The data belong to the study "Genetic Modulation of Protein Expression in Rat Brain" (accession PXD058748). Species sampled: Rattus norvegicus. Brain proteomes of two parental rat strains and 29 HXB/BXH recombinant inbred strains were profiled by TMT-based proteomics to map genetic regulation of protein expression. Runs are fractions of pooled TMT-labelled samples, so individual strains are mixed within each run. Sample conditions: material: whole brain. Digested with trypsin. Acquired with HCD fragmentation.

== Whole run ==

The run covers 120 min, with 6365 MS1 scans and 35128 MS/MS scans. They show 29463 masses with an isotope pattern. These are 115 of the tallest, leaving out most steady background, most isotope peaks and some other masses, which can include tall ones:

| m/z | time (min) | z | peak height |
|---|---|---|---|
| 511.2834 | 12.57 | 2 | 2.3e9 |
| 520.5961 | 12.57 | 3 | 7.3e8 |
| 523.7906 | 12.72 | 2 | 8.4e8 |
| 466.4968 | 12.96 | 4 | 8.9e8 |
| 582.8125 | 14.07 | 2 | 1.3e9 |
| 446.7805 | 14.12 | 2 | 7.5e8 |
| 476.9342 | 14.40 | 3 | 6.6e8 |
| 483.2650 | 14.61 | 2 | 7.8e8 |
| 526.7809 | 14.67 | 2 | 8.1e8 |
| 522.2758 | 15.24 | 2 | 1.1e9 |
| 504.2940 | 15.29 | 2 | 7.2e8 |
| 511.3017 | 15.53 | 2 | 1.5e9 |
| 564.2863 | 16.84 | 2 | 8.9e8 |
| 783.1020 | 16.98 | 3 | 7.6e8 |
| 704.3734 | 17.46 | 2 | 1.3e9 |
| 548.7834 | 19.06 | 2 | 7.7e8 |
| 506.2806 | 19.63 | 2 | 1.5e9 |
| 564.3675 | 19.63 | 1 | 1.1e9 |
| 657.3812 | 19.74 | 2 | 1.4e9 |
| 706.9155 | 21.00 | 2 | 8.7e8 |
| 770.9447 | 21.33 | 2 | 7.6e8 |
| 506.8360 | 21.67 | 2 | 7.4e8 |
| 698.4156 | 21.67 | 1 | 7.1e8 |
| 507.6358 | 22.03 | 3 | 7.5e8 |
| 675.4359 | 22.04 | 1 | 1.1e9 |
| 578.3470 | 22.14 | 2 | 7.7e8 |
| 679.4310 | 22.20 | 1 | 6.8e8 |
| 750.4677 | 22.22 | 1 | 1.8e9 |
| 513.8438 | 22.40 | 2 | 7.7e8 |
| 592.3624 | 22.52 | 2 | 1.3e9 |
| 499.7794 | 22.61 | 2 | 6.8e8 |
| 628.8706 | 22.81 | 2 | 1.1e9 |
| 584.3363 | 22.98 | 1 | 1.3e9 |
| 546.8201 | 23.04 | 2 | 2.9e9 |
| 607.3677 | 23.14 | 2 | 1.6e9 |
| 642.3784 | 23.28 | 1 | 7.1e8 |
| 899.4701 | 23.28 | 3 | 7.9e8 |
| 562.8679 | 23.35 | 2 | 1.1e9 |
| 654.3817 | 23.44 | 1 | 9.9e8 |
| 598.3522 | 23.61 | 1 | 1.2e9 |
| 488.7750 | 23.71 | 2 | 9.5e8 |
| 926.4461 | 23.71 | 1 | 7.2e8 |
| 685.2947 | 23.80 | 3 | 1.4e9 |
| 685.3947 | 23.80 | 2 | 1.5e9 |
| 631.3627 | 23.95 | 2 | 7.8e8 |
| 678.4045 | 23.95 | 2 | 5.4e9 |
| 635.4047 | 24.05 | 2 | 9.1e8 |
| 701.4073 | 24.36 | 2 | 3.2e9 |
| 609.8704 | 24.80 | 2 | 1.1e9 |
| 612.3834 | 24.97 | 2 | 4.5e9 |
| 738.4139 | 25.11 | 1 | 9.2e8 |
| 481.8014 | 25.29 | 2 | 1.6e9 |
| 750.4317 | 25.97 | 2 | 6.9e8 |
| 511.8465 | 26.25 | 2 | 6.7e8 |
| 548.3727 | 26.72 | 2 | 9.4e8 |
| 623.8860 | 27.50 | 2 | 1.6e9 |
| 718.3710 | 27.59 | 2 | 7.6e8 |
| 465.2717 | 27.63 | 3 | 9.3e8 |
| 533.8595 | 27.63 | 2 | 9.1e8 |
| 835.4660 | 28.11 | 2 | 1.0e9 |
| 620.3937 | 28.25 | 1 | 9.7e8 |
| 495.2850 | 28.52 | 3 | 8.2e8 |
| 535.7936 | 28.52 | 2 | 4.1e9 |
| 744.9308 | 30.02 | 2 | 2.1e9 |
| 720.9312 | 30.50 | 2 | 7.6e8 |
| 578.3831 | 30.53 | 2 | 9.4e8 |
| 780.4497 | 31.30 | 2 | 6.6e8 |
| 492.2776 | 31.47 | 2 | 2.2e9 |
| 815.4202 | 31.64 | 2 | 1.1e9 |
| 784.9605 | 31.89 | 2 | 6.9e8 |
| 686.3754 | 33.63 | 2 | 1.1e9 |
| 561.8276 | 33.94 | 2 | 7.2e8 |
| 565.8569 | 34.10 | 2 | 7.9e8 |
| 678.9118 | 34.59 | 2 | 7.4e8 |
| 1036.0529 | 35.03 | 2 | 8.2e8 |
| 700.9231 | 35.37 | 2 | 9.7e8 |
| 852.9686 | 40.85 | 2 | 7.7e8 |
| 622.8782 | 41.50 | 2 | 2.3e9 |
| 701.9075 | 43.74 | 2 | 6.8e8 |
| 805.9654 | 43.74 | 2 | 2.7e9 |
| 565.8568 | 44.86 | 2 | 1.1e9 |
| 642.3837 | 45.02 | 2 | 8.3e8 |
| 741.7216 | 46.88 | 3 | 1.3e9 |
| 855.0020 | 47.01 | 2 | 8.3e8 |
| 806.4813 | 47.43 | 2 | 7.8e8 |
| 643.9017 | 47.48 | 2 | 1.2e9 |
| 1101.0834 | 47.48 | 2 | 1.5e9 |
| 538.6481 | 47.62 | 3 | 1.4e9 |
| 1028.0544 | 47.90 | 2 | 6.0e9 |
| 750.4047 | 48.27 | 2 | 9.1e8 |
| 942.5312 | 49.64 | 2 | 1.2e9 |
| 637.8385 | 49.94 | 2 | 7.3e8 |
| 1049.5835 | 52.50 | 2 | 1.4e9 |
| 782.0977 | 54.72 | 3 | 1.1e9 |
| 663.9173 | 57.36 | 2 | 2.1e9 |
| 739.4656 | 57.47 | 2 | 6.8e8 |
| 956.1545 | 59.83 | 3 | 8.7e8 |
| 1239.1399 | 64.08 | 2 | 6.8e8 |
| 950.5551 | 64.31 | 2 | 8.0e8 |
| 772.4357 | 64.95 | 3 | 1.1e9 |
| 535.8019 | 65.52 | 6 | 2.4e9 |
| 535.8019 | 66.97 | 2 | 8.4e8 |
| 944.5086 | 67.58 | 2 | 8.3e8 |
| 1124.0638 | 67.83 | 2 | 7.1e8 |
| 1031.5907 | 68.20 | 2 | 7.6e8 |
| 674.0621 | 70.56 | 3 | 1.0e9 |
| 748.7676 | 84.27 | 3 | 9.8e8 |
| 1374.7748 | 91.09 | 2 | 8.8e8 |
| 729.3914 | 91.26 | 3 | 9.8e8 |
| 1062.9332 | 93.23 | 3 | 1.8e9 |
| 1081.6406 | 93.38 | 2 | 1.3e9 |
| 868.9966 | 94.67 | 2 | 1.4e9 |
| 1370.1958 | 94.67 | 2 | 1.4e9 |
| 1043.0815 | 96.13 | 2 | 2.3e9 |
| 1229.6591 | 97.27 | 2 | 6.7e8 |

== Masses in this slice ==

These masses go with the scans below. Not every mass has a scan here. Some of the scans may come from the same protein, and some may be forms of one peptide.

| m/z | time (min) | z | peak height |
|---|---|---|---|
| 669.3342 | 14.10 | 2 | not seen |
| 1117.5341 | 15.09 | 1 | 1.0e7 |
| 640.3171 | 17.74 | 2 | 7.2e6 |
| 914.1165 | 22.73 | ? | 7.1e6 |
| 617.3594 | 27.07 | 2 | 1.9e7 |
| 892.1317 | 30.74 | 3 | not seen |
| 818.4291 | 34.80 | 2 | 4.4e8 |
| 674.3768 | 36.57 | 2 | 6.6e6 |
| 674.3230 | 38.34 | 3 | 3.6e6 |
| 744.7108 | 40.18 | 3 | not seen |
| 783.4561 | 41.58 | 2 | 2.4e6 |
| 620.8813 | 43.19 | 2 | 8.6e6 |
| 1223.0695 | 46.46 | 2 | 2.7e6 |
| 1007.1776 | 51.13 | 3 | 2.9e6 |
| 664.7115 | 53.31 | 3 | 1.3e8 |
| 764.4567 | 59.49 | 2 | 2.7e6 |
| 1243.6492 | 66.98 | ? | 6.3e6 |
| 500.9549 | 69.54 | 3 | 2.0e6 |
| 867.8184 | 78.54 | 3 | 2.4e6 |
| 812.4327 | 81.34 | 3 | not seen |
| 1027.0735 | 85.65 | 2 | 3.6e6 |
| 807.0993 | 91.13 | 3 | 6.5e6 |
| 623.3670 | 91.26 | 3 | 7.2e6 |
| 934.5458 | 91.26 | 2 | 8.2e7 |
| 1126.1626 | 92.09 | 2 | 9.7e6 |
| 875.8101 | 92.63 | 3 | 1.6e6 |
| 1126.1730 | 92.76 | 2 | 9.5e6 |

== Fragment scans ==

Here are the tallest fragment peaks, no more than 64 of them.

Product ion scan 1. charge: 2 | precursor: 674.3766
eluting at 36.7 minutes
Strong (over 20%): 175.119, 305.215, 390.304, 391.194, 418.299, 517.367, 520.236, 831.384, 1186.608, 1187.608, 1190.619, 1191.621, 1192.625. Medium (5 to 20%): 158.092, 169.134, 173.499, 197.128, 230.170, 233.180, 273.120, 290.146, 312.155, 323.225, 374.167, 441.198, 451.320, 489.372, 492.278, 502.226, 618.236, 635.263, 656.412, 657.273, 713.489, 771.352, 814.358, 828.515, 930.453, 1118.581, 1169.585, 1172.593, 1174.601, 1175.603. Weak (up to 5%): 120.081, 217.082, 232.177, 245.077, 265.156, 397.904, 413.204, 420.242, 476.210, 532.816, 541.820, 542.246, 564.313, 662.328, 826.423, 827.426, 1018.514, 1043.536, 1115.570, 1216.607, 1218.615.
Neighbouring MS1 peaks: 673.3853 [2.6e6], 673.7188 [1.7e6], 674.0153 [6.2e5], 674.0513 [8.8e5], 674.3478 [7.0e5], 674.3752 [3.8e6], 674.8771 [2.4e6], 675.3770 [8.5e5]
Marked peaks: y1+ +R at 175.119 | y2+ +D at 290.146 | y3+ +T at 391.194 | y4+ +E at 520.236 | y5+ +D at 635.263 | y7+ +PV at 831.384 | y8+ +V at 930.453 | b1+ +(tmtpro)-L at 418.299 | b2+ +V at 517.367 | b4+ +PV at 713.489 | b5+ +D at 828.515 | y1-NH3+ at 158.092 | y2-NH3+ at 273.120 | y3-NH3+ at 374.167 | y4-H2O+ at 502.226 | y5-NH3+ at 618.236 | y7-NH3+ at 814.358 | a1+ at 390.304 | a2+ at 489.372 | int. VP-CO at 169.134 | int. VP at 197.128 | int. TD at 217.082 | int. DE at 245.077 | int. PVD at 312.155 | int. PVDE at 441.198 | int. PVDET at 542.246 | int. PVDETD at 657.273 | whole tag at 305.215
What it could be:
  (tmtpro)-LVPVDETDR, probability 99%
From: Zinc finger ZZ-type and EF-hand domain containing 1 (Zzef1, D3ZG78)

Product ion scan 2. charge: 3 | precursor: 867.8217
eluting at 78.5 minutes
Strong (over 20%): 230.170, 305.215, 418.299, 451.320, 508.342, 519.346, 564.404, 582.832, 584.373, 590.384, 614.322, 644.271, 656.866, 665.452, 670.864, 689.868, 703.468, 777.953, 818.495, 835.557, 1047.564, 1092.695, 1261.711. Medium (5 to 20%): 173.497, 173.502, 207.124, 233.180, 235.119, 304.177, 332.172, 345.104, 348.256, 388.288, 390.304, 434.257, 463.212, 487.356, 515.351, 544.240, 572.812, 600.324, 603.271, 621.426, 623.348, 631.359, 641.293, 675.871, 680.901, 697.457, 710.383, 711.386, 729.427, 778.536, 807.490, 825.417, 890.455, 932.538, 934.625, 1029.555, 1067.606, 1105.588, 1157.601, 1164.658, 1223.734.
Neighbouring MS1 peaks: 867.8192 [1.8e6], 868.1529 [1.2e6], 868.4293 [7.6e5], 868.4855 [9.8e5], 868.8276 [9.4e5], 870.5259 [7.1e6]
Marked peaks: y1+ +K(tmtpro) at 451.320 | y2+ +I at 564.404 | y3+ +T at 665.452 | y4+ +L at 778.536 | y5+ +G at 835.557 | y6+ +V at 934.625 | y8+ +GT at 1092.695 | y9+ +M at 1223.734 | y10++ +H at 680.901 | y11++ +P at 729.427 | y12++ +P at 777.953 | b1+ +(tmtpro)-I at 418.299 | b2+ +T at 519.346 | b3+ +A at 590.384 | b4+ +L at 703.468 | b5+ +D at 818.495 | b7+ +GG at 932.538 | b8+ +D at 1047.564 | b11++ +PPH at 689.868 | b8-H2O+ at 1029.555 | b14-H2O++ at 825.417 | a1+ at 390.304 | int. PH-CO at 207.124 | int. PH at 235.119 | int. PPH at 332.172 | int. DGGD at 345.104 | int. PPHM at 463.212 | whole tag at 305.215
What it could be:
  (tmtpro)-ITALDGGDPPHMGTVGLTIK(tmtpro), probability 99%
From: Protocadherin-19 (Pcdh19, A0A0G2K8I5)

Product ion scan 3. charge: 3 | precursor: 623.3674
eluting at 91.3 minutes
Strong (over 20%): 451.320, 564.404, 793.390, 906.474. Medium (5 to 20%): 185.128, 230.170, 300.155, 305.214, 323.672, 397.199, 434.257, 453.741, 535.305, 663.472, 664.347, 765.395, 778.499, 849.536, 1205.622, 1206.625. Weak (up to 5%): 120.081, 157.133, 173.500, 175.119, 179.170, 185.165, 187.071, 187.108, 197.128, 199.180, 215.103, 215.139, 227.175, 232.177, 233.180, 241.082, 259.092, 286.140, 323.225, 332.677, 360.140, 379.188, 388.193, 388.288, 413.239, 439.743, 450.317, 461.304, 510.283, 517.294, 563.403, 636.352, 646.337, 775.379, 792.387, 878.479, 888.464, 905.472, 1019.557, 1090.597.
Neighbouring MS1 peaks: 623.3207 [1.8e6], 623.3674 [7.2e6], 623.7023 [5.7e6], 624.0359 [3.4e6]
Marked peaks: y1+ +K(tmtpro) at 451.320 | y2+ +L at 564.404 | y3+ +V at 663.472 | y4+ +D at 778.499 | y5+ +A at 849.536 | b1+ +(tmtpro)-E at 434.257 | b2+ +T at 535.305 | b3+ +E at 664.347 | b4+ +E at 793.390 | b5+ +I at 906.474 | b6+ +L at 1019.557 | b7+ +A at 1090.597 | b8+ +D at 1205.622 | b2-H2O+ at 517.294 | b3-H2O+ at 646.337 | b4-H2O+ at 775.379 | b5-H2O+ at 888.464 | a3+ at 636.352 | a4+ at 765.395 | a5+ at 878.479 | int. LA-CO at 157.133 | int. LA at 185.128 | int. AD at 187.071 | int. DV-CO at 187.108 | int. IL-CO at 199.180 | int. DV at 215.103 | int. IL at 227.175 | int. EE-H2O at 241.082 | int. EE at 259.092 | int. ADV at 286.140 | int. LAD at 300.155 | int. TEE at 360.140 | int. ILAD at 413.239 | whole tag at 305.214 | b8+ isotope at 1206.625
What it could be:
  (tmtpro)-ETEEILADVLK(tmtpro), probability 99%
From: Eukaryotic translation initiation factor 6 (Eif6, Q3KRD8)

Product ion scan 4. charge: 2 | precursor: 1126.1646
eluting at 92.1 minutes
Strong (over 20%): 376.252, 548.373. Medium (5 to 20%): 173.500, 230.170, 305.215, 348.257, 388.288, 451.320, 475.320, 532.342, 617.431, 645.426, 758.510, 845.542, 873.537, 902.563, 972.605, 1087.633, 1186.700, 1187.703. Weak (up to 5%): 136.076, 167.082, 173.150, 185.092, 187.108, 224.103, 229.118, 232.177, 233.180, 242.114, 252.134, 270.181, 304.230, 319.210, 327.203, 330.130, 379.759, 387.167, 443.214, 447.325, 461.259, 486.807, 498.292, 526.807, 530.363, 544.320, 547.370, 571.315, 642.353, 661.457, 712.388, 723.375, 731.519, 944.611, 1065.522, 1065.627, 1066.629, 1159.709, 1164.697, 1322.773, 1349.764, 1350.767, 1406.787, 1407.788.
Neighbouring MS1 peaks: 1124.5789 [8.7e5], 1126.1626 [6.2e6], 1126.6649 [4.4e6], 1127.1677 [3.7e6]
Marked peaks: y1+ +K(tmtpro) at 451.320 | y2+ +P at 548.373 | y3+ +I at 661.457 | y5+ +PS at 845.542 | y6+ +G at 902.563 | y7+ +Y at 1065.627 | y8+ +V at 1164.697 | b1+ +(tmtpro)-A at 376.252 | b2+ +V at 475.320 | b3+ +G at 532.342 | b4+ +L at 645.426 | b5+ +L at 758.510 | b6+ +D at 873.537 | b7+ +V at 972.605 | b8+ +D at 1087.633 | b9+ +V at 1186.700 | b10+ +Y at 1349.764 | b11+ +G at 1406.787 | y2-H2O+ at 530.363 | a1+ at 348.257 | a2+ at 447.325 | a4+ at 617.431 | a7+ at 944.611 | int. PS-H2O at 167.082 | int. PS at 185.092 | int. GPS-H2O at 224.103 | int. LD at 229.118 | int. GPS at 242.114 | int. VGL at 270.181 | int. DVD at 330.130 | int. LDVD at 443.214 | Imm-Y at 136.076 | whole tag at 305.215 | y7+ isotope at 1066.629 | b9+ isotope at 1187.703 | b10+ isotope at 1350.767 | b11+ isotope at 1407.788
What it could be:
  (tmtpro)-AVGLLDVDVYGPSIPK(tmtpro), probability 99%
From: NUBP iron-sulfur cluster assembly factor like (Nubpl, A0A8I6ARC8)

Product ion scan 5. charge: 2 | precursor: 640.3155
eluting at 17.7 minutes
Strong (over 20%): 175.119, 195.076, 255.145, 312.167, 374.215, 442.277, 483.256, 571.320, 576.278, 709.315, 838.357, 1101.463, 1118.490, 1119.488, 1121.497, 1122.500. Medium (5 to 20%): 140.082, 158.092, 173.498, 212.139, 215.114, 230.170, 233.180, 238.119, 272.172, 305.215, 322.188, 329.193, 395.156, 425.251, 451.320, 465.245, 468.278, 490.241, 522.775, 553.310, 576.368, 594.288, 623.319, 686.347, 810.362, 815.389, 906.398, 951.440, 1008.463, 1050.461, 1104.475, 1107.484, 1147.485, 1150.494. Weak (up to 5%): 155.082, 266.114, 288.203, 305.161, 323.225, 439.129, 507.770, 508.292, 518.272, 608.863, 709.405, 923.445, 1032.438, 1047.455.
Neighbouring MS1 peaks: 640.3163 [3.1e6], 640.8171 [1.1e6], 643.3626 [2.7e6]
Marked peaks: y1+ +R at 175.119 | y2+ +P at 272.172 | y3+ +G at 329.193 | y4+ +L at 442.277 | y5+ +E at 571.320 | y6+ +D at 686.347 | y7+ +E at 815.389 | b1+ +(tmtpro)-C(cam) at 465.245 | b2+ +E at 594.288 | b3+ +D at 709.315 | b4+ +E at 838.357 | b5+ +L at 951.440 | b6+ +G at 1008.463 | y1-NH3+ at 158.092 | y2-NH3+ at 255.145 | y3-NH3+ at 312.167 | y4-NH3+ at 425.251 | y5-H2O+ at 553.310 | b2-H2O+ at 576.278 | a4+ at 810.362 | a5+ at 923.445 | int. GP at 155.082 | whole tag at 305.215
What it could be:
  (tmtpro)-C(cam)EDELGPR, probability 99%
From: RCG46046 (Astn1, A6ID38)

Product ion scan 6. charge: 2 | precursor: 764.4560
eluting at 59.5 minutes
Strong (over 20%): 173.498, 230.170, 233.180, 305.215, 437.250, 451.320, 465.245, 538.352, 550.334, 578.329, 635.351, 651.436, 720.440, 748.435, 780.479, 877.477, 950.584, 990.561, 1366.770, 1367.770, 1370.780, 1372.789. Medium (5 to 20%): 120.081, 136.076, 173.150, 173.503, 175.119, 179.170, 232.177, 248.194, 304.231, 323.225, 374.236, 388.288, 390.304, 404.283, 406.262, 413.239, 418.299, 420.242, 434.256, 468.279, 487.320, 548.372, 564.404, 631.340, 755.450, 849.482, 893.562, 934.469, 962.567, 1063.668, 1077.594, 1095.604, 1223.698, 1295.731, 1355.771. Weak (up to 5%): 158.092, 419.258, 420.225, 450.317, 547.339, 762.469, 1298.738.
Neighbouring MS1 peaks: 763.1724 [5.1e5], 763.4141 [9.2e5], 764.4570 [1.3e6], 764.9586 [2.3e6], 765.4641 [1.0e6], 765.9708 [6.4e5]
Marked peaks: y1+ +K(tmtpro) at 451.320 | y2+ +S at 538.352 | y3+ +L at 651.436 | y4+ +E at 780.479 | y5+ +L at 893.562 | y6+ +G at 950.584 | y7+ +I at 1063.668 | b1+ +(tmtpro)-C(cam) at 465.245 | b2+ +I at 578.329 | b3+ +G at 635.351 | b4+ +L at 748.435 | b5+ +E at 877.477 | b6+ +L at 990.561 | b7+ +S at 1077.594 | y4-H2O+ at 762.469 | a1+ at 437.250 | a2+ at 550.334 | a4+ at 720.440 | a5+ at 849.482 | a6+ at 962.567 | precursor-H2O++ at 755.450 | int. IGLE at 413.239 | whole tag at 305.215
What it could be:
  (tmtpro)-C(cam)IGLELSK(tmtpro), probability 99%
From: Oxysterol-binding protein (Osbpl2, A6KMB6)

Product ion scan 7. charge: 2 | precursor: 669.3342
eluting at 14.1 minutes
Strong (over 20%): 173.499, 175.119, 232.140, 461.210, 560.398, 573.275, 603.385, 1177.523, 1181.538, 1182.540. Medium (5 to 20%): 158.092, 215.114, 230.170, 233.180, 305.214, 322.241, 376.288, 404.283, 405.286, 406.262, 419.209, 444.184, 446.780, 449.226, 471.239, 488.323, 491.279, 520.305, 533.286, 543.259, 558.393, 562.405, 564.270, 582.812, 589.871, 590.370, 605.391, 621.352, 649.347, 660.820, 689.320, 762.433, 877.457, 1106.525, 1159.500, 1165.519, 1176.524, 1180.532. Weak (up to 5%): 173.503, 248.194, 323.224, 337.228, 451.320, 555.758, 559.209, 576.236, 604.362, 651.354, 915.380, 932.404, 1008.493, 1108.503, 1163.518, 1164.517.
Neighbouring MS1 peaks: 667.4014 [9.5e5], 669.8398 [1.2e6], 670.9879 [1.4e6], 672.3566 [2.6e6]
Marked peaks: y1+ +R at 175.119 | y2+ +G at 232.140 | y4+ +ND at 461.210 | y5+ +D at 576.236 | y6+ +I at 689.320 | y8+ +NE at 932.404 | b1+ +(tmtpro)-T at 406.262 | b2+ +N at 520.305 | b3+ +E at 649.347 | b4+ +I at 762.433 | b5+ +D at 877.457 | b7+ +ND at 1106.525 | y1-NH3+ at 158.092 | y2-NH3+ at 215.114 | y4-NH3+ at 444.184 | y5-NH3+ at 559.209 | y8-NH3+ at 915.380 | a3+ at 621.352 | precursor-NH3++ at 660.820 | whole tag at 305.214
What it could be:
  (tmtpro)-TNEIDNDGR, probability 99%
From: Ankyrin repeat domain containing 50 (Ankrd50, F1LWB9)

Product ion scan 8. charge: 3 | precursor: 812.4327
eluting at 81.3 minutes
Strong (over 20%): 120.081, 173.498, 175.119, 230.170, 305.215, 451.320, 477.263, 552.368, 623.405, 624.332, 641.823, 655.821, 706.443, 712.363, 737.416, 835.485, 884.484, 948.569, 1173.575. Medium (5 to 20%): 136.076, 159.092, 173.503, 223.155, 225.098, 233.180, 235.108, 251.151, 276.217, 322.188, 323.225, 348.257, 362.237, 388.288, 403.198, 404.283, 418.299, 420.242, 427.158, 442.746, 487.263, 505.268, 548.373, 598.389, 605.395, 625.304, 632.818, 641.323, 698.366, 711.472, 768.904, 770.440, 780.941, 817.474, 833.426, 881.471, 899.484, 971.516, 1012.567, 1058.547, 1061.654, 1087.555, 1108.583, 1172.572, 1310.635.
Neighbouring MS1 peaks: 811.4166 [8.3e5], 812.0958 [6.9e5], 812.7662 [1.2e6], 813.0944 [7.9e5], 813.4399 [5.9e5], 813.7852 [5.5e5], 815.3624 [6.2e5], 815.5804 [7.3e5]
Marked peaks: y1+ +K(tmtpro) at 451.320 | y2+ +T at 552.368 | y3+ +A at 623.405 | y4+ +M(ox) at 770.440 | y5+ +E at 899.484 | y6+ +I at 1012.567 | b1+ +(tmtpro)-G at 362.237 | b2+ +D at 477.263 | b3+ +F at 624.332 | b4+ +L at 737.416 | b5+ +F at 884.484 | b6+ +S at 971.516 | b7+ +S at 1058.547 | b8+ +D at 1173.575 | b9+ +H at 1310.635 | b9++ at 655.821 | b10++ +L at 712.363 | b11++ +I at 768.904 | b12++ +E at 833.426 | y3-H2O+ at 605.395 | y4-CH4SO+ at 706.443 | y5-CH4SO+ at 835.485 | y5-H2O+ at 881.471 | y6-CH4SO+ at 948.569 | y7-CH4SO+ at 1061.654 | int. HL-CO at 223.155 | int. FS at 235.108 | int. HL at 251.151 | int. SSDH at 427.158 | Imm-F at 120.081 | whole tag at 305.215
What it could be:
  (tmtpro)-GDFLFSSDHLIEM(ox)ATK(tmtpro), probability 99%
From: Unconventional myosin-Ib (Myo1b, Q05096)

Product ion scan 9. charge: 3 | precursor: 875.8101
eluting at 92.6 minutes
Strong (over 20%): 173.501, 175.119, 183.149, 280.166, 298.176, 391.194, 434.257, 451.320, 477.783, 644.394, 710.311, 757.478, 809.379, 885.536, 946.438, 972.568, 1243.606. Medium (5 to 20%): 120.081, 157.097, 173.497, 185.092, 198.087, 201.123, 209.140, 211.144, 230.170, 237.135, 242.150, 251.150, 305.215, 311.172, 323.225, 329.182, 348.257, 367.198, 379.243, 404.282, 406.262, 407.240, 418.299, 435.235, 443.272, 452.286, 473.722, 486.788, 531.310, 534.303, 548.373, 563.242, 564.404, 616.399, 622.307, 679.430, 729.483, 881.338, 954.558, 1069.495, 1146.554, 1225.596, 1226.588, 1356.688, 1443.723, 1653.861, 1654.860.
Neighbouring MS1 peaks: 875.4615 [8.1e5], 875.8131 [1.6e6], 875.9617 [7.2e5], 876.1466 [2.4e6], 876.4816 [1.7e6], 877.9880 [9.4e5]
Marked peaks: y1+ +R at 175.119 | y3+ +TD at 391.194 | y5+ +GD at 563.242 | y6+ +F at 710.311 | y7+ +V at 809.379 | y8+ +H at 946.438 | y8++ at 473.722 | y10+ +SL at 1146.554 | y11+ +P at 1243.606 | y11++ at 622.307 | y12+ +L at 1356.688 | y13+ +S at 1443.723 | y15+ +PI at 1653.861 | b1+ +(tmtpro)-E at 434.257 | b2+ +P at 531.310 | b3+ +I at 644.394 | b4+ +L at 757.478 | b5+ +Q at 885.536 | b6+ +S at 972.568 | y11-H2O+ at 1225.596 | y11-NH3+ at 1226.588 | b6-H2O+ at 954.558 | a1+ at 406.262 | a3+ at 616.399 | a4+ at 729.483 | int. SP-CO at 157.097 | int. PI-CO at 183.149 | int. SP at 185.092 | int. IS at 201.123 | int. HV-CO at 209.140 | int. PI at 211.144 | int. HV at 237.135 | int. LQ at 242.150 | int. LH at 251.150 | int. SPI-H2O at 280.166 | int. SPI at 298.176 | int. LQS-H2O at 311.172 | int. LQS at 329.182 | int. PSLH at 435.235 | int. PILQ at 452.286 | int. PSLHV at 534.303 | Imm-F at 120.081 | whole tag at 305.215 | y15+ isotope at 1654.860
What it could be:
  (tmtpro)-EPILQSPISLPSLHVFGDTDR, probability 99%
From: Esterase OVCA2 (Ovca2, A6HGP6)

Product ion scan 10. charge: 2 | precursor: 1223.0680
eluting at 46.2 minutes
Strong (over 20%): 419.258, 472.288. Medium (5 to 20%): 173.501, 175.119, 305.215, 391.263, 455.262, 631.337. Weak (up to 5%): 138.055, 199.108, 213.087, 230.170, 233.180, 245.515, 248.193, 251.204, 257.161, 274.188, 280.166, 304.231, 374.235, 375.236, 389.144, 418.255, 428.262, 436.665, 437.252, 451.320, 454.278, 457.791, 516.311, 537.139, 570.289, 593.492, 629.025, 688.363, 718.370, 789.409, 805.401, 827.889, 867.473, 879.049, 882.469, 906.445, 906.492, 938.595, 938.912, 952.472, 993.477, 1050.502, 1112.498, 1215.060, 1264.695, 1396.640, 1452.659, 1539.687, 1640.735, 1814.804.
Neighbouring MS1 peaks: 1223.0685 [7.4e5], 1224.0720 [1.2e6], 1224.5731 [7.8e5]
Marked peaks: y1+ +R at 175.119 | y2+ +V at 274.188 | y3+ +T at 375.236 | y4+ +P at 472.288 | y6+ +TD at 688.363 | y7+ +T at 789.409 | y8+ +Y at 952.472 | y9+ +C(cam) at 1112.498 | y12+ +GPW at 1452.659 | y13+ +S at 1539.687 | y14+ +T at 1640.735 | y16+ +SS at 1814.804 | b1+ +(tmtpro)-N at 419.258 | b2+ +P at 516.311 | b3+ +D at 631.337 | b4+ +S at 718.370 | b5+ +S at 805.401 | b6+ +T at 906.445 | b7+ +S at 993.477 | b8+ +G at 1050.502 | y2-NH3+ at 257.161 | y4-H2O+ at 454.278 | y4-NH3+ at 455.262 | y5-NH3+ at 570.289 | a1+ at 391.263 | int. PT at 199.108 | int. PD at 213.087 | whole tag at 305.215
What it could be:
  (tmtpro)-NPDSSTSGPWC(cam)YTTDPTVR, probability 99%
From: Prothrombin (F2, P18292)

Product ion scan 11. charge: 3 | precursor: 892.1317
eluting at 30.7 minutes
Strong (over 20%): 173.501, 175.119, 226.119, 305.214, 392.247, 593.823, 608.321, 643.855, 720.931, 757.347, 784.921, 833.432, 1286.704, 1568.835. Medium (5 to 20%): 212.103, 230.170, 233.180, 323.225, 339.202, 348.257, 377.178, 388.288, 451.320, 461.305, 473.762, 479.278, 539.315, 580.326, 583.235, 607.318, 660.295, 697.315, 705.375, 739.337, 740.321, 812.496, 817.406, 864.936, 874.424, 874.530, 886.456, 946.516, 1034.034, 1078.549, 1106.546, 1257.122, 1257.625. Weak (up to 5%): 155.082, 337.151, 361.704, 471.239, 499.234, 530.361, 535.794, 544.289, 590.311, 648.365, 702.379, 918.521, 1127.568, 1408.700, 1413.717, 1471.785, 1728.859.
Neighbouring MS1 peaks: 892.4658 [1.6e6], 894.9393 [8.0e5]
Marked peaks: y1+ +R at 175.119 | y3+ +SD at 377.178 | y6+ +PGE at 660.295 | y7+ +P at 757.347 | y9+ +PK(tmtpro) at 1286.704 | y9++ at 643.855 | y12+ +GGA at 1471.785 | y13+ +P at 1568.835 | y13++ at 784.921 | y14+ +C(cam) at 1728.859 | y14++ at 864.936 | y17++ +PQL at 1034.034 | b1+ +(tmtpro)-S at 392.247 | b2+ +S at 479.278 | b3+ +E at 608.321 | b4+ +P at 705.375 | b5+ +Q at 833.432 | b6+ +L at 946.516 | b7+ +C(cam) at 1106.546 | y7-H2O+ at 739.337 | y7-NH3+ at 740.321 | b3-H2O+ at 590.311 | a3+ at 580.326 | a6+ at 918.521 | a7+ at 1078.549 | precursor-NH3+++ at 886.456 | int. PG at 155.082 | int. PGG at 212.103 | int. PQ at 226.119 | int. PQL at 339.202 | int. PQLC(cam) at 499.234 | int. PK(tmtpro) at 530.361 | int. PPGESD at 583.235 | int. PGGAPK(tmtpro) at 812.496 | whole tag at 305.214
What it could be:
  (tmtpro)-SSEPQLC(cam)PGGAPK(tmtpro)PPGESDR, probability 99%
From: SH2 domain containing 3C (Predicted) (Sh2d3c, A6JU82)

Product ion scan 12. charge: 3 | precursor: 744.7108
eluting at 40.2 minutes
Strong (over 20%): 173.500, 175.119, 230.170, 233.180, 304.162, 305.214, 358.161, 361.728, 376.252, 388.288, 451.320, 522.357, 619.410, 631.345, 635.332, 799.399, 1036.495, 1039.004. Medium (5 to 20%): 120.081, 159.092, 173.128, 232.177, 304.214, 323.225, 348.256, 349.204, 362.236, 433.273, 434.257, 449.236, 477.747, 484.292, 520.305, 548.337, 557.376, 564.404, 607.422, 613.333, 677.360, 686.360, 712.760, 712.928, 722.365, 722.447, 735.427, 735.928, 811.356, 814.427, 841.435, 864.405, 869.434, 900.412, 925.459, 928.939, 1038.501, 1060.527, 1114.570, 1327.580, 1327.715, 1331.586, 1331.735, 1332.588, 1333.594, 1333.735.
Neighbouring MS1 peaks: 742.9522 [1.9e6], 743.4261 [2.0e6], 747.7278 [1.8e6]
Marked peaks: y1+ +K(tmtpro) at 451.320 | y2+ +R at 607.422 | y2++ at 304.214 | y3+ +D at 722.447 | y3++ at 361.728 | y11++ at 799.399 | y14++ +GSD at 928.939 | b1+ +(tmtpro)-A at 376.252 | b2+ +G at 433.273 | b3+ +S at 520.305 | b4+ +D at 635.332 | b5+ +S at 722.365 | b6+ +F at 869.434 | a1+ at 348.256 | a6+ at 841.435 | Imm-F at 120.081 | Imm-W at 159.092 | whole tag at 305.214
What it could be:
  (tmtpro)-AGSDSFGPGEWDDRK(tmtpro), probability 99%
From: Transmembrane BAX inhibitor motif containing 1 (Tmbim1, A0A0G2K356)

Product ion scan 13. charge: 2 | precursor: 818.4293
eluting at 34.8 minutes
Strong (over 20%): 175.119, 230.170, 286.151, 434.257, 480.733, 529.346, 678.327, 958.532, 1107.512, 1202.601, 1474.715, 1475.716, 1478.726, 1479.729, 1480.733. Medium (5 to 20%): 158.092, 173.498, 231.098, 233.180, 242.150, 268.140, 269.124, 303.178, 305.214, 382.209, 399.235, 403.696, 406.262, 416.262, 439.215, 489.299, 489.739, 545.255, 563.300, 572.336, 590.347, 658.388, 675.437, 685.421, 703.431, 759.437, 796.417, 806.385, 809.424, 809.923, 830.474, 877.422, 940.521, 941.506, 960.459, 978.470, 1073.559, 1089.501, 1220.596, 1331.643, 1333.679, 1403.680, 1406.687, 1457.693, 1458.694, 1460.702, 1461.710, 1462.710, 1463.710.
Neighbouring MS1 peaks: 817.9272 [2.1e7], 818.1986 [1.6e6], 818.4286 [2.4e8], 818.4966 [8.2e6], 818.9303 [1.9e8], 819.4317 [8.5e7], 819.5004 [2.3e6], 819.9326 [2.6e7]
Marked peaks: y1+ +R at 175.119 | y2+ +Q at 303.178 | y3+ +L at 416.262 | y4+ +I at 529.346 | y5+ +E at 658.388 | y6+ +T at 759.437 | y7+ +A at 830.474 | y8+ +Q at 958.532 | y9+ +D at 1073.559 | y10+ +E at 1202.601 | b1+ +(tmtpro)-E at 434.257 | b2+ +E at 563.300 | b3+ +D at 678.327 | b4+ +Q at 806.385 | b5+ +A at 877.422 | b6+ +T at 978.470 | b7+ +E at 1107.512 | b8+ +I at 1220.596 | b9+ +L at 1333.679 | y1-NH3+ at 158.092 | y2-NH3+ at 286.151 | y3-NH3+ at 399.235 | y8-H2O+ at 940.521 | y8-NH3+ at 941.506 | b6-H2O+ at 960.459 | b7-H2O+ at 1089.501 | a1+ at 406.262 | precursor-H2O++ at 809.424 | precursor-NH3++ at 809.923 | int. TE at 231.098 | int. LQ at 242.150 | whole tag at 305.214
What it could be:
  (tmtpro)-EEDQATEILQR, probability 99%
From: Solute carrier family 2, facilitated glucose transporter member 3 (Slc2a3, Q07647)

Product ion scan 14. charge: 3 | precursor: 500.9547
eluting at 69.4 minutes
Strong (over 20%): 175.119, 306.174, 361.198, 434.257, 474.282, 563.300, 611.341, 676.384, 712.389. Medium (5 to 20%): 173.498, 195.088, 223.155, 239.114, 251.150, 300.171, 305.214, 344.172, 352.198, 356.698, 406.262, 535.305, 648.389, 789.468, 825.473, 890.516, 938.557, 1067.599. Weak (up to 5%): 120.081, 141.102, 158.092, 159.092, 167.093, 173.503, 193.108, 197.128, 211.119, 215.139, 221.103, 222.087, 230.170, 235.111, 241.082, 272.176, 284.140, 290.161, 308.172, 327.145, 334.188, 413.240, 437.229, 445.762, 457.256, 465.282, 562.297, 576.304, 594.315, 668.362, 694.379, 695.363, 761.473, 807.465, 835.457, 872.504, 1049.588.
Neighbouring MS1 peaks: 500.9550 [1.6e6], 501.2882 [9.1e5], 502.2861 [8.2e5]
Marked peaks: y1+ +R at 175.119 | y2+ +W at 361.198 | y3+ +L at 474.282 | y4+ +H at 611.341 | y4++ at 306.174 | y5+ +T at 712.389 | y5++ at 356.698 | y6+ +L at 825.473 | y6++ at 413.240 | y7+ +L at 938.557 | y8+ +E at 1067.599 | b1+ +(tmtpro)-E at 434.257 | b2+ +E at 563.300 | b3+ +L at 676.384 | b4+ +L at 789.468 | b5+ +T at 890.516 | y1-NH3+ at 158.092 | y2-NH3+ at 344.172 | y3-NH3+ at 457.256 | y4-NH3+ at 594.315 | y5-H2O+ at 694.379 | y5-NH3+ at 695.363 | y6-H2O+ at 807.465 | y8-H2O+ at 1049.588 | b5-H2O+ at 872.504 | a1+ at 406.262 | a2+ at 535.305 | a3+ at 648.389 | a4+ at 761.473 | int. LT-H2O at 197.128 | int. TH-CO at 211.119 | int. LT at 215.139 | int. TH-H2O at 221.103 | int. HL-CO at 223.155 | int. TH at 239.114 | int. HL at 251.150 | int. LW-CO at 272.176 | int. LW at 300.171 | int. LTH-H2O at 334.188 | int. LTH at 352.198 | int. HLW at 437.229 | int. LLTH at 465.282 | Imm-W at 159.092 | whole tag at 305.214
What it could be:
  (tmtpro)-EELLTHLWR, probability 99%
From: Beta-Ala-His dipeptidase (Cndp1, Q66HG3)

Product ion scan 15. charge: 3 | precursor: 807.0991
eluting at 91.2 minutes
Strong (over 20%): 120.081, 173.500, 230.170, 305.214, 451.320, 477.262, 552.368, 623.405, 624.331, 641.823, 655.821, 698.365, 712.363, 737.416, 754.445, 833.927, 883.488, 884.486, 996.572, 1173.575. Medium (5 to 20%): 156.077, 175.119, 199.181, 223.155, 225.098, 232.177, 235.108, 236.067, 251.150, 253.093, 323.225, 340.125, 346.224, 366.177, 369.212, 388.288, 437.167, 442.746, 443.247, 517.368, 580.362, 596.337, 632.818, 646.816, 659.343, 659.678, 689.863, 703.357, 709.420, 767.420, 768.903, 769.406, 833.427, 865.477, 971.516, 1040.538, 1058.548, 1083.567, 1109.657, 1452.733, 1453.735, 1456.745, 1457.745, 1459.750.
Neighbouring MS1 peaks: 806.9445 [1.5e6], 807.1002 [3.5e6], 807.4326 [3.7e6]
Against scan 8, the neutral mass is about 16.00 Da lighter. Recurring here: that scan's b8+, b9++, b10++, b11++, b12++, y1+, y2+ and y3+. Shifted by that mass: scan 8's y4+ to 754.445, y5+ to 883.488, y6+ to 996.572.
Marked peaks: y1+ +K(tmtpro) at 451.320 | y2+ +T at 552.368 | y3+ +A at 623.405 | y4+ +M at 754.445 | y5+ +E at 883.488 | y6+ +I at 996.572 | y7+ +L at 1109.657 | b2+ +(tmtpro)-GD at 477.262 | b3+ +F at 624.331 | b4+ +L at 737.416 | b5+ +F at 884.486 | b6+ +S at 971.516 | b7+ +S at 1058.548 | b8+ +D at 1173.575 | b9++ +H at 655.821 | b10++ +L at 712.363 | b11++ +I at 768.903 | b12++ +E at 833.427 | y4-NH3++ at 369.212 | y5-H2O+ at 865.477 | b7-H2O+ at 1040.538 | b9-H2O++ at 646.816 | b10-H2O++ at 703.357 | a3+ at 596.337 | a4+ at 709.420 | int. HL-CO at 223.155 | int. DH-CO at 225.098 | int. FS at 235.108 | int. HL at 251.150 | int. DH at 253.093 | int. SDH at 340.125 | int. DHL at 366.177 | int. FSSD at 437.167 | Imm-F at 120.081 | whole tag at 305.214 | b11++ isotope at 769.406 | b12++ isotope at 833.927
What it could be:
  (tmtpro)-GDFLFSSDHLIEMATK(tmtpro), probability 99%
From: Unconventional myosin-Ib (Myo1b, Q05096)

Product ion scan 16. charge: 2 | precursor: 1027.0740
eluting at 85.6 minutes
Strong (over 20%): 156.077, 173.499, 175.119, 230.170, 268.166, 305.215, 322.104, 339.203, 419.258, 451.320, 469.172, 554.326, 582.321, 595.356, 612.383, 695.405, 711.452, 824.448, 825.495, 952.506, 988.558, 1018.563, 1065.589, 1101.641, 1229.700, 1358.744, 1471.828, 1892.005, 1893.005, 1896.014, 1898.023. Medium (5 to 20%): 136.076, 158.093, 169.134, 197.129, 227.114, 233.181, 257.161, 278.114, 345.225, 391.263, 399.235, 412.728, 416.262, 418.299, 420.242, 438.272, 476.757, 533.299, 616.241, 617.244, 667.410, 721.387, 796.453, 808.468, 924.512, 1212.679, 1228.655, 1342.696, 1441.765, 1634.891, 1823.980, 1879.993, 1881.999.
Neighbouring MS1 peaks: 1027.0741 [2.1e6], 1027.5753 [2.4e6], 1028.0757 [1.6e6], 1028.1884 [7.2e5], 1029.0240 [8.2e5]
Marked peaks: y1+ +R at 175.119 | y3+ +AV at 345.225 | y4+ +A at 416.262 | y6+ +PV at 612.383 | y7+ +V at 711.452 | y8+ +N at 825.495 | y9+ +Y at 988.558 | y10+ +I at 1101.641 | y11+ +Q at 1229.700 | y12+ +E at 1358.744 | y13+ +L at 1471.828 | y14+ +Y at 1634.891 | b1+ +(tmtpro)-N at 419.258 | b2+ +Y at 582.321 | b3+ +L at 695.405 | b4+ +E at 824.448 | b5+ +Q at 952.506 | b6+ +I at 1065.589 | b7+ +Y at 1228.655 | b8+ +N at 1342.696 | b9+ +V at 1441.765 | y1-NH3+ at 158.093 | y2-NH3+ at 257.161 | y4-NH3+ at 399.235 | y6-NH3+ at 595.356 | y8-NH3+ at 808.468 | y11-NH3+ at 1212.679 | a1+ at 391.263 | a2+ at 554.326 | a3+ at 667.410 | a4+ at 796.453 | a5+ at 924.512 | precursor-NH3++ at 1018.563 | int. VP-CO at 169.134 | int. VP at 197.129 | int. PVA at 268.166 | int. YN at 278.114 | int. PVAA at 339.203 | int. PVAAV at 438.272 | Imm-Y at 136.076 | whole tag at 305.215
What it could be:
  (tmtpro)-NYLEQIYNVPVAAVR, probability 99%
From: Large ribosomal subunit protein uL23m (Mrpl23, Q63750)

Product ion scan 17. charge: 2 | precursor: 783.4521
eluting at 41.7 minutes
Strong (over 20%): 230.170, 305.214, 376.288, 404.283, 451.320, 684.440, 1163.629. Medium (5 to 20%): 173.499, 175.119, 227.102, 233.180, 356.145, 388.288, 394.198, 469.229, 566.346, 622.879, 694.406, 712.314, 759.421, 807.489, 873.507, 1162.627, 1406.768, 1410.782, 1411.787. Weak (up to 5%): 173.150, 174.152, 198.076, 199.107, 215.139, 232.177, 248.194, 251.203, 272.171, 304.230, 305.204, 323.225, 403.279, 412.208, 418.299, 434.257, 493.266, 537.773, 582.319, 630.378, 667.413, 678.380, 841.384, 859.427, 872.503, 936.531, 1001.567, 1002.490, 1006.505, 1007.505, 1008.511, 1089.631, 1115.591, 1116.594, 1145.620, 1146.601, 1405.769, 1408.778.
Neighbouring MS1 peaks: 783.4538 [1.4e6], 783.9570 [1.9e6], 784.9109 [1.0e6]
Marked peaks: y1+ +K(tmtpro) at 451.320 | y2+ +D at 566.346 | y3+ +Q at 694.406 | y4+ +L at 807.489 | y5+ +E at 936.531 | y7+ +PE at 1162.627 | b1+ +(tmtpro)-V at 404.283 | b3+ +PE at 630.378 | b4+ +E at 759.421 | b5+ +L at 872.503 | b7+ +QD at 1115.591 | a1+ at 376.288 | int. PE-CO at 199.107 | int. PE at 227.102 | int. PEE at 356.145 | int. PEEL at 469.229 | int. PEELQD at 712.314 | whole tag at 305.214
What it could be:
  (tmtpro)-VPEELQDK(tmtpro), probability 98%
From: GRB10 interacting GYF protein 1 (Gigyf1, A0ABK0LD97)

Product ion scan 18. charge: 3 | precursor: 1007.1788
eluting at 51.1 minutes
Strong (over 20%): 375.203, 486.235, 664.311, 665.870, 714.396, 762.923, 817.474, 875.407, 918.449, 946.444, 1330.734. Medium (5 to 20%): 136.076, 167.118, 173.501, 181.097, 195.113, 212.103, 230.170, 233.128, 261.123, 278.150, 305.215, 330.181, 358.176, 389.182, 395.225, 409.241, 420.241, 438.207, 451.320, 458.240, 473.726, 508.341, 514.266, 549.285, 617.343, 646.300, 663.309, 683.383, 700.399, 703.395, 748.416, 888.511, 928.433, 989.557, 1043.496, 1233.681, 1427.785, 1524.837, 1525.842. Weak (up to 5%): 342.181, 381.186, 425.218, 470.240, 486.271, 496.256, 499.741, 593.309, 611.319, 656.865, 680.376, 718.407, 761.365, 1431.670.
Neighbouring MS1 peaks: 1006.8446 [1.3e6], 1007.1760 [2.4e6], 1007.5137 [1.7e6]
Marked peaks: y1+ +K(tmtpro) at 451.320 | y2+ +G at 508.341 | b1+ +(tmtpro)-D at 420.241 | b2+ +E at 549.285 | b3+ +D at 664.311 | b4+ +P at 761.365 | b5+ +N at 875.407 | b6+ +A at 946.444 | b7+ +P at 1043.496 | b10+ +PYQ at 1431.670 | y5-CH4SO+ at 817.474 | y6-CH4SO+ at 888.511 | y7-CH4SO+ at 989.557 | y9-CH4SO+ at 1233.681 | y10-CH4SO+ at 1330.734 | y11-CH4SO+ at 1427.785 | y12-CH4SO+ at 1524.837 | b3-H2O+ at 646.300 | b6-H2O+ at 928.433 | a6+ at 918.449 | int. PPF at 342.181 | int. PPY at 358.176 | int. PYQ at 389.182 | int. PPYQ at 486.235 | int. PPFTA at 514.266 | int. PPPFTA at 611.319 | Imm-Y at 136.076 | whole tag at 305.215 | y12-CH4SO+ isotope at 1525.842
What it could be:
  (tmtpro)-DEDPNAPPYQPPPPFTAPM(ox)EGK(tmtpro), probability 90%
From: Dystroglycan 1 (Dag1, F1M8K0)

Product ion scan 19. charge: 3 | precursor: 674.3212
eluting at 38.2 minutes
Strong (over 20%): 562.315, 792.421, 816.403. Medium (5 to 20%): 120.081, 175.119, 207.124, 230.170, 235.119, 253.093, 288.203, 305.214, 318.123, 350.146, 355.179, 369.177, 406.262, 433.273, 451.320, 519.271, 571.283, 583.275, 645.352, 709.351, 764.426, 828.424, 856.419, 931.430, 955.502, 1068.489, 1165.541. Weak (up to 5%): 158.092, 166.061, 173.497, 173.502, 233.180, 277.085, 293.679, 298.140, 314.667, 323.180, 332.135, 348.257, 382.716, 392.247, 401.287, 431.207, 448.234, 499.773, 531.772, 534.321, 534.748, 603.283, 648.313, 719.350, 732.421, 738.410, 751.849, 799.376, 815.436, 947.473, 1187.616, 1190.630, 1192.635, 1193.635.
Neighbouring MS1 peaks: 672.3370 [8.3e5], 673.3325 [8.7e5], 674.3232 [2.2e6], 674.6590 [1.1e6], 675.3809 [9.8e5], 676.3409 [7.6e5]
Marked peaks: y1+ +R at 175.119 | y3+ +LC(cam) at 448.234 | y4+ +A at 519.271 | y5+ +E at 648.313 | y6+ +A at 719.350 | y7+ +P at 816.403 | y8+ +D at 931.430 | y9+ +H at 1068.489 | y9++ at 534.748 | y10+ +P at 1165.541 | y10++ at 583.275 | b1+ +(tmtpro)-Q at 433.273 | b2+ +E at 562.315 | b3+ +M(ox) at 709.351 | b4+ +F at 856.419 | b7++ +PHD at 603.283 | b10++ +PAE at 751.849 | y1-NH3+ at 158.092 | y2-NH3+ at 318.123 | y3-NH3+ at 431.207 | y7-NH3+ at 799.376 | b3-CH4SO+ at 645.352 | b4-CH4SO+ at 792.421 | a2+ at 534.321 | a4+ at 828.424 | int. PH-CO at 207.124 | int. PH at 235.119 | int. HD at 253.093 | int. EM(ox) at 277.085 | int. PAE at 298.140 | int. PHD at 350.146 | int. PAEA at 369.177 | Imm-F at 120.081 | whole tag at 305.214
What it could be:
  (tmtpro)-QEM(ox)FPHDPAEALC(cam)R, probability 99%
From: Protein phosphatase 1E (Ppm1e, Q80Z30)

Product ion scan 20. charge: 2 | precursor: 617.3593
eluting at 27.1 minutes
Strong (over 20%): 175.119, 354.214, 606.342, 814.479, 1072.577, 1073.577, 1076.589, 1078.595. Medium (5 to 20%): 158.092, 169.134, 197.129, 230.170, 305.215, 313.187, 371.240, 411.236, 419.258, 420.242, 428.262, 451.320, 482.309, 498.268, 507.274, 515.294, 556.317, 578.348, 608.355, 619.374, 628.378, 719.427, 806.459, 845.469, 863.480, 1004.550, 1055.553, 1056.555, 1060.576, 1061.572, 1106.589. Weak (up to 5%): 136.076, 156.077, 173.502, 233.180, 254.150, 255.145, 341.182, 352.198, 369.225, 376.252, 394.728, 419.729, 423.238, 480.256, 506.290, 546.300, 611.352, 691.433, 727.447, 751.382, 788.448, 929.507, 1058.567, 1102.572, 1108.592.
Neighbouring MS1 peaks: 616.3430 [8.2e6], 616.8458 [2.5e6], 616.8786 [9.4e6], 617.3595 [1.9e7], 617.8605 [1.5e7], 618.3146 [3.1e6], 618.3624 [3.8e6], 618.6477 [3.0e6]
Marked peaks: y1+ +R at 175.119 | y3+ +PV at 371.240 | y4+ +G at 428.262 | y5+ +S at 515.294 | y6+ +I at 628.378 | y7+ +V at 727.447 | y8+ +S at 814.479 | b1+ +(tmtpro)-D at 420.242 | b2+ +S at 507.274 | b3+ +V at 606.342 | b4+ +I at 719.427 | b5+ +S at 806.459 | b6+ +G at 863.480 | y1-NH3+ at 158.092 | y3-NH3+ at 354.214 | y4-NH3+ at 411.236 | y5-NH3+ at 498.268 | y6-NH3+ at 611.352 | b5-H2O+ at 788.448 | b6-H2O+ at 845.469 | a3+ at 578.348 | a4+ at 691.433 | precursor-H2O++ at 608.355 | int. PV-CO at 169.134 | int. PV at 197.129 | int. GPV at 254.150 | int. SGPV at 341.182 | whole tag at 305.215
What it could be:
  (tmtpro)-DSVISGPVR, probability 99%
From: Coronin (Coro2a, A0A0G2QC56)

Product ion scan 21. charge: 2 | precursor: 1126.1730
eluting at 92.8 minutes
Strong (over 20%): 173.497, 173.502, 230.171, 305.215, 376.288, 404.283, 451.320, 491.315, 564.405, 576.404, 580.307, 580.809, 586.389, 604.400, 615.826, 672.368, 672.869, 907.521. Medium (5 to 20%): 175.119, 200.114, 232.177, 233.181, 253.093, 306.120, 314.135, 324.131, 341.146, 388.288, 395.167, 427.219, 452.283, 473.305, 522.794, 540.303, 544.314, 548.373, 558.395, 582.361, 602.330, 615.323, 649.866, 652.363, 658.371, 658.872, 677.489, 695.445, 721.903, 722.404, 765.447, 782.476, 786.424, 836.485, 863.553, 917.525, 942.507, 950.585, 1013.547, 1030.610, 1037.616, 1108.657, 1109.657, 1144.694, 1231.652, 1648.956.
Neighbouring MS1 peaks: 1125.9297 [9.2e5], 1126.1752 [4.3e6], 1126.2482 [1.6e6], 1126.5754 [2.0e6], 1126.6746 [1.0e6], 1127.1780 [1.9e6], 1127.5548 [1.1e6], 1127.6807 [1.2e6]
Marked peaks: y1+ +K(tmtpro) at 451.320 | y2+ +I at 564.405 | y3+ +I at 677.489 | y5+ +GE at 863.553 | y6+ +S at 950.585 | y7+ +S at 1037.616 | y8+ +A at 1108.657 | b1+ +(tmtpro)-V at 404.283 | b2+ +S at 491.315 | b3+ +I at 604.400 | b6+ +PTD at 917.525 | b7+ +L at 1030.610 | b2-H2O+ at 473.305 | b3-H2O+ at 586.389 | a1+ at 376.288 | a3+ at 576.404 | int. PTD at 314.135 | int. IPTD at 427.219 | int. PTDLI at 540.303 | whole tag at 305.215 | y8+ isotope at 1109.657
What it could be:
  (tmtpro)-VSIPTDLIASSGEIIK(tmtpro), probability 99%
From: Dystroglycan 1 (Dag1, F1M8K0)

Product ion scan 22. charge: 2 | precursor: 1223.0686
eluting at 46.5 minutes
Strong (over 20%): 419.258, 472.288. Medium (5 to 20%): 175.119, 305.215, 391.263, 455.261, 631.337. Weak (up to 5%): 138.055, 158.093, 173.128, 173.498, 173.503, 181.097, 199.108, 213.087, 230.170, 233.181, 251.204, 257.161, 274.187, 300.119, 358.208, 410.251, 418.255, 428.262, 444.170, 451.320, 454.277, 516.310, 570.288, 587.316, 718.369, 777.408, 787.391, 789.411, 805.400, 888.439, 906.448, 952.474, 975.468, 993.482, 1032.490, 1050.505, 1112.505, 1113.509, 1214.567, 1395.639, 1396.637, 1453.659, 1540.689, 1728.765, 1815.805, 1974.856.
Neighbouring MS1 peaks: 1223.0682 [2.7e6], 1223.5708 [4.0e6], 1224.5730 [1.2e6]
Same precursor as scan 10 and at about the same time. Recurring here: that scan's b7+, b8+, y1+, y2+, y4+, y7+, y8+ and y9+.
Marked peaks: y1+ +R at 175.119 | y2+ +V at 274.187 | y4+ +PT at 472.288 | y5+ +D at 587.316 | y7+ +TT at 789.411 | y8+ +Y at 952.474 | y9+ +C(cam) at 1112.505 | y11+ +PW at 1395.639 | b1+ +(tmtpro)-N at 419.258 | b2+ +P at 516.310 | b3+ +D at 631.337 | b4+ +S at 718.369 | b5+ +S at 805.400 | b6+ +T at 906.448 | b7+ +S at 993.482 | b8+ +G at 1050.505 | y1-NH3+ at 158.093 | y2-NH3+ at 257.161 | y3-NH3+ at 358.208 | y4-H2O+ at 454.277 | y4-NH3+ at 455.261 | y5-NH3+ at 570.288 | b5-H2O+ at 787.391 | b6-H2O+ at 888.439 | b7-H2O+ at 975.468 | b8-H2O+ at 1032.490 | a1+ at 391.263 | a5+ at 777.408 | precursor-NH3++ at 1214.567 | int. PT-H2O at 181.097 | int. PT at 199.108 | int. PD at 213.087 | int. PDS at 300.119 | int. PWC(cam) at 444.170 | whole tag at 305.215
What it could be:
  (tmtpro)-NPDSSTSGPWC(cam)YTTDPTVR, probability 99%
From: Prothrombin (F2, P18292)

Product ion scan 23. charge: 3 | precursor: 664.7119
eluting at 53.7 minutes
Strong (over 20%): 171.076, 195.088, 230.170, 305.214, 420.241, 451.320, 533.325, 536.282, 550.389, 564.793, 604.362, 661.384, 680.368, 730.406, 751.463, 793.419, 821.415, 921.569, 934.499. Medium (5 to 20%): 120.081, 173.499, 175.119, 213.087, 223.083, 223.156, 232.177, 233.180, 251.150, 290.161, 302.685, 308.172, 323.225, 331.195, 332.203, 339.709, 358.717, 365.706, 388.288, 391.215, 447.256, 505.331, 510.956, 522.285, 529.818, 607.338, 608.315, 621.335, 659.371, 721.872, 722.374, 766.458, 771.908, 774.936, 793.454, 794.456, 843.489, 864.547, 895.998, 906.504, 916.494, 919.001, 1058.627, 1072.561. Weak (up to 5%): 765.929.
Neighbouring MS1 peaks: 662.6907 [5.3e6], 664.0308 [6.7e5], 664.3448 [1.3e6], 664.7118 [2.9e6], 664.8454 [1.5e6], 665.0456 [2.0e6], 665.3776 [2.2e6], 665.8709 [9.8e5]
Marked peaks: y1+ +K(tmtpro) at 451.320 | y2+ +V at 550.389 | y4+ +SN at 751.463 | y5+ +L at 864.547 | y6+ +G at 921.569 | y7+ +H at 1058.627 | y7++ at 529.818 | y11++ at 730.406 | b1+ +(tmtpro)-D at 420.241 | b2+ +L at 533.325 | b3+ +A at 604.362 | b4+ +G at 661.384 | b5+ +C(cam) at 821.415 | b6+ +I at 934.499 | b7++ +H at 536.282 | b8++ +G at 564.793 | b9++ +L at 621.335 | b11++ +SN at 721.872 | b6-H2O+ at 916.494 | a2+ at 505.331 | a5+ at 793.419 | a6+ at 906.504 | int. HG at 195.088 | int. IH-CO at 223.156 | int. IH at 251.150 | int. IHG at 308.172 | whole tag at 305.214 | b11++ isotope at 722.374
What it could be:
  (tmtpro)-DLAGC(cam)IHGLSNVK(tmtpro), probability 99%
From: Isocitrate dehydrogenase [NADP], mitochondrial (Idh2, P56574)

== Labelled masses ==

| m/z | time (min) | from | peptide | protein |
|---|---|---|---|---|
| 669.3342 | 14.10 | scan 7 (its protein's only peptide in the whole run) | (tmtpro)-TNEIDNDGR | Ankrd50 (rests on one peptide) |
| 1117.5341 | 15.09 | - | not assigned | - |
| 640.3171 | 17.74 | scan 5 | (tmtpro)-C(cam)EDELGPR | Astn1 |
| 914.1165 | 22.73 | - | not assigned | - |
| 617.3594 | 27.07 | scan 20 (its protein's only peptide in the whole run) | (tmtpro)-DSVISGPVR | Coro2a (rests on one peptide) |
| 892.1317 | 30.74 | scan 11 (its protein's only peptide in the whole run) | (tmtpro)-SSEPQLC(cam)PGGAPK(tmtpro)PPGESDR | Sh2d3c (rests on one peptide) |
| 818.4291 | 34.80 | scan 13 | (tmtpro)-EEDQATEILQR | Slc2a3 |
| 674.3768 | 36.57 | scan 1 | (tmtpro)-LVPVDETDR | Zzef1 |
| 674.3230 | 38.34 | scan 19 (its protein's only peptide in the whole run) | (tmtpro)-QEM(ox)FPHDPAEALC(cam)R | Ppm1e (rests on one peptide) |
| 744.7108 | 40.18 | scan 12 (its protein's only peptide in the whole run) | (tmtpro)-AGSDSFGPGEWDDRK(tmtpro) | Tmbim1 (rests on one peptide) |
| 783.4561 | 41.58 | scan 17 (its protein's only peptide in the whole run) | (tmtpro)-VPEELQDK(tmtpro) | Gigyf1 (rests on one peptide) |
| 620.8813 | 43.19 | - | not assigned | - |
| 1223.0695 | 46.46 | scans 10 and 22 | (tmtpro)-NPDSSTSGPWC(cam)YTTDPTVR | F2 |
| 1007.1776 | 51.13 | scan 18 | (tmtpro)-DEDPNAPPYQPPPPFTAPM(ox)EGK(tmtpro) | Dag1 |
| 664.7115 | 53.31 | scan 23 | (tmtpro)-DLAGC(cam)IHGLSNVK(tmtpro) | Idh2 |
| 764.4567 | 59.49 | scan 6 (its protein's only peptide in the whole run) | (tmtpro)-C(cam)IGLELSK(tmtpro) | Osbpl2 (rests on one peptide) |
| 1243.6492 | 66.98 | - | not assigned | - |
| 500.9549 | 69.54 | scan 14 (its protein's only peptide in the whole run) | (tmtpro)-EELLTHLWR | Cndp1 (rests on one peptide) |
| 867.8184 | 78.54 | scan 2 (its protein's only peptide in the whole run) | (tmtpro)-ITALDGGDPPHMGTVGLTIK(tmtpro) | Pcdh19 (rests on one peptide) |
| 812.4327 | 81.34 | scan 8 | (tmtpro)-GDFLFSSDHLIEM(ox)ATK(tmtpro) | Myo1b |
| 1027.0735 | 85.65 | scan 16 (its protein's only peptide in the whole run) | (tmtpro)-NYLEQIYNVPVAAVR | Mrpl23 (rests on one peptide) |
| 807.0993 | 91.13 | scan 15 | (tmtpro)-GDFLFSSDHLIEMATK(tmtpro) | Myo1b |
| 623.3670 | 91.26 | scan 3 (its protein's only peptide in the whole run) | (tmtpro)-ETEEILADVLK(tmtpro) | Eif6 (rests on one peptide) |
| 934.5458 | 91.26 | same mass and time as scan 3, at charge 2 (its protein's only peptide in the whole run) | (tmtpro)-ETEEILADVLK(tmtpro) | Eif6 (rests on one peptide) |
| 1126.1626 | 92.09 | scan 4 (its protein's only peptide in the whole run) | (tmtpro)-AVGLLDVDVYGPSIPK(tmtpro) | Nubpl (rests on one peptide) |
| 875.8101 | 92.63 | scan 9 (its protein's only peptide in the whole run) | (tmtpro)-EPILQSPISLPSLHVFGDTDR | Ovca2 (rests on one peptide) |
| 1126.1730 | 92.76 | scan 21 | (tmtpro)-VSIPTDLIASSGEIIK(tmtpro) | Dag1 |

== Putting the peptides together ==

- Scans 18 and 21: 2 peptides of Dystroglycan 1 (Dag1, F1M8K0). These scans cover residues 78-93 and 853-874 of its 893 residues.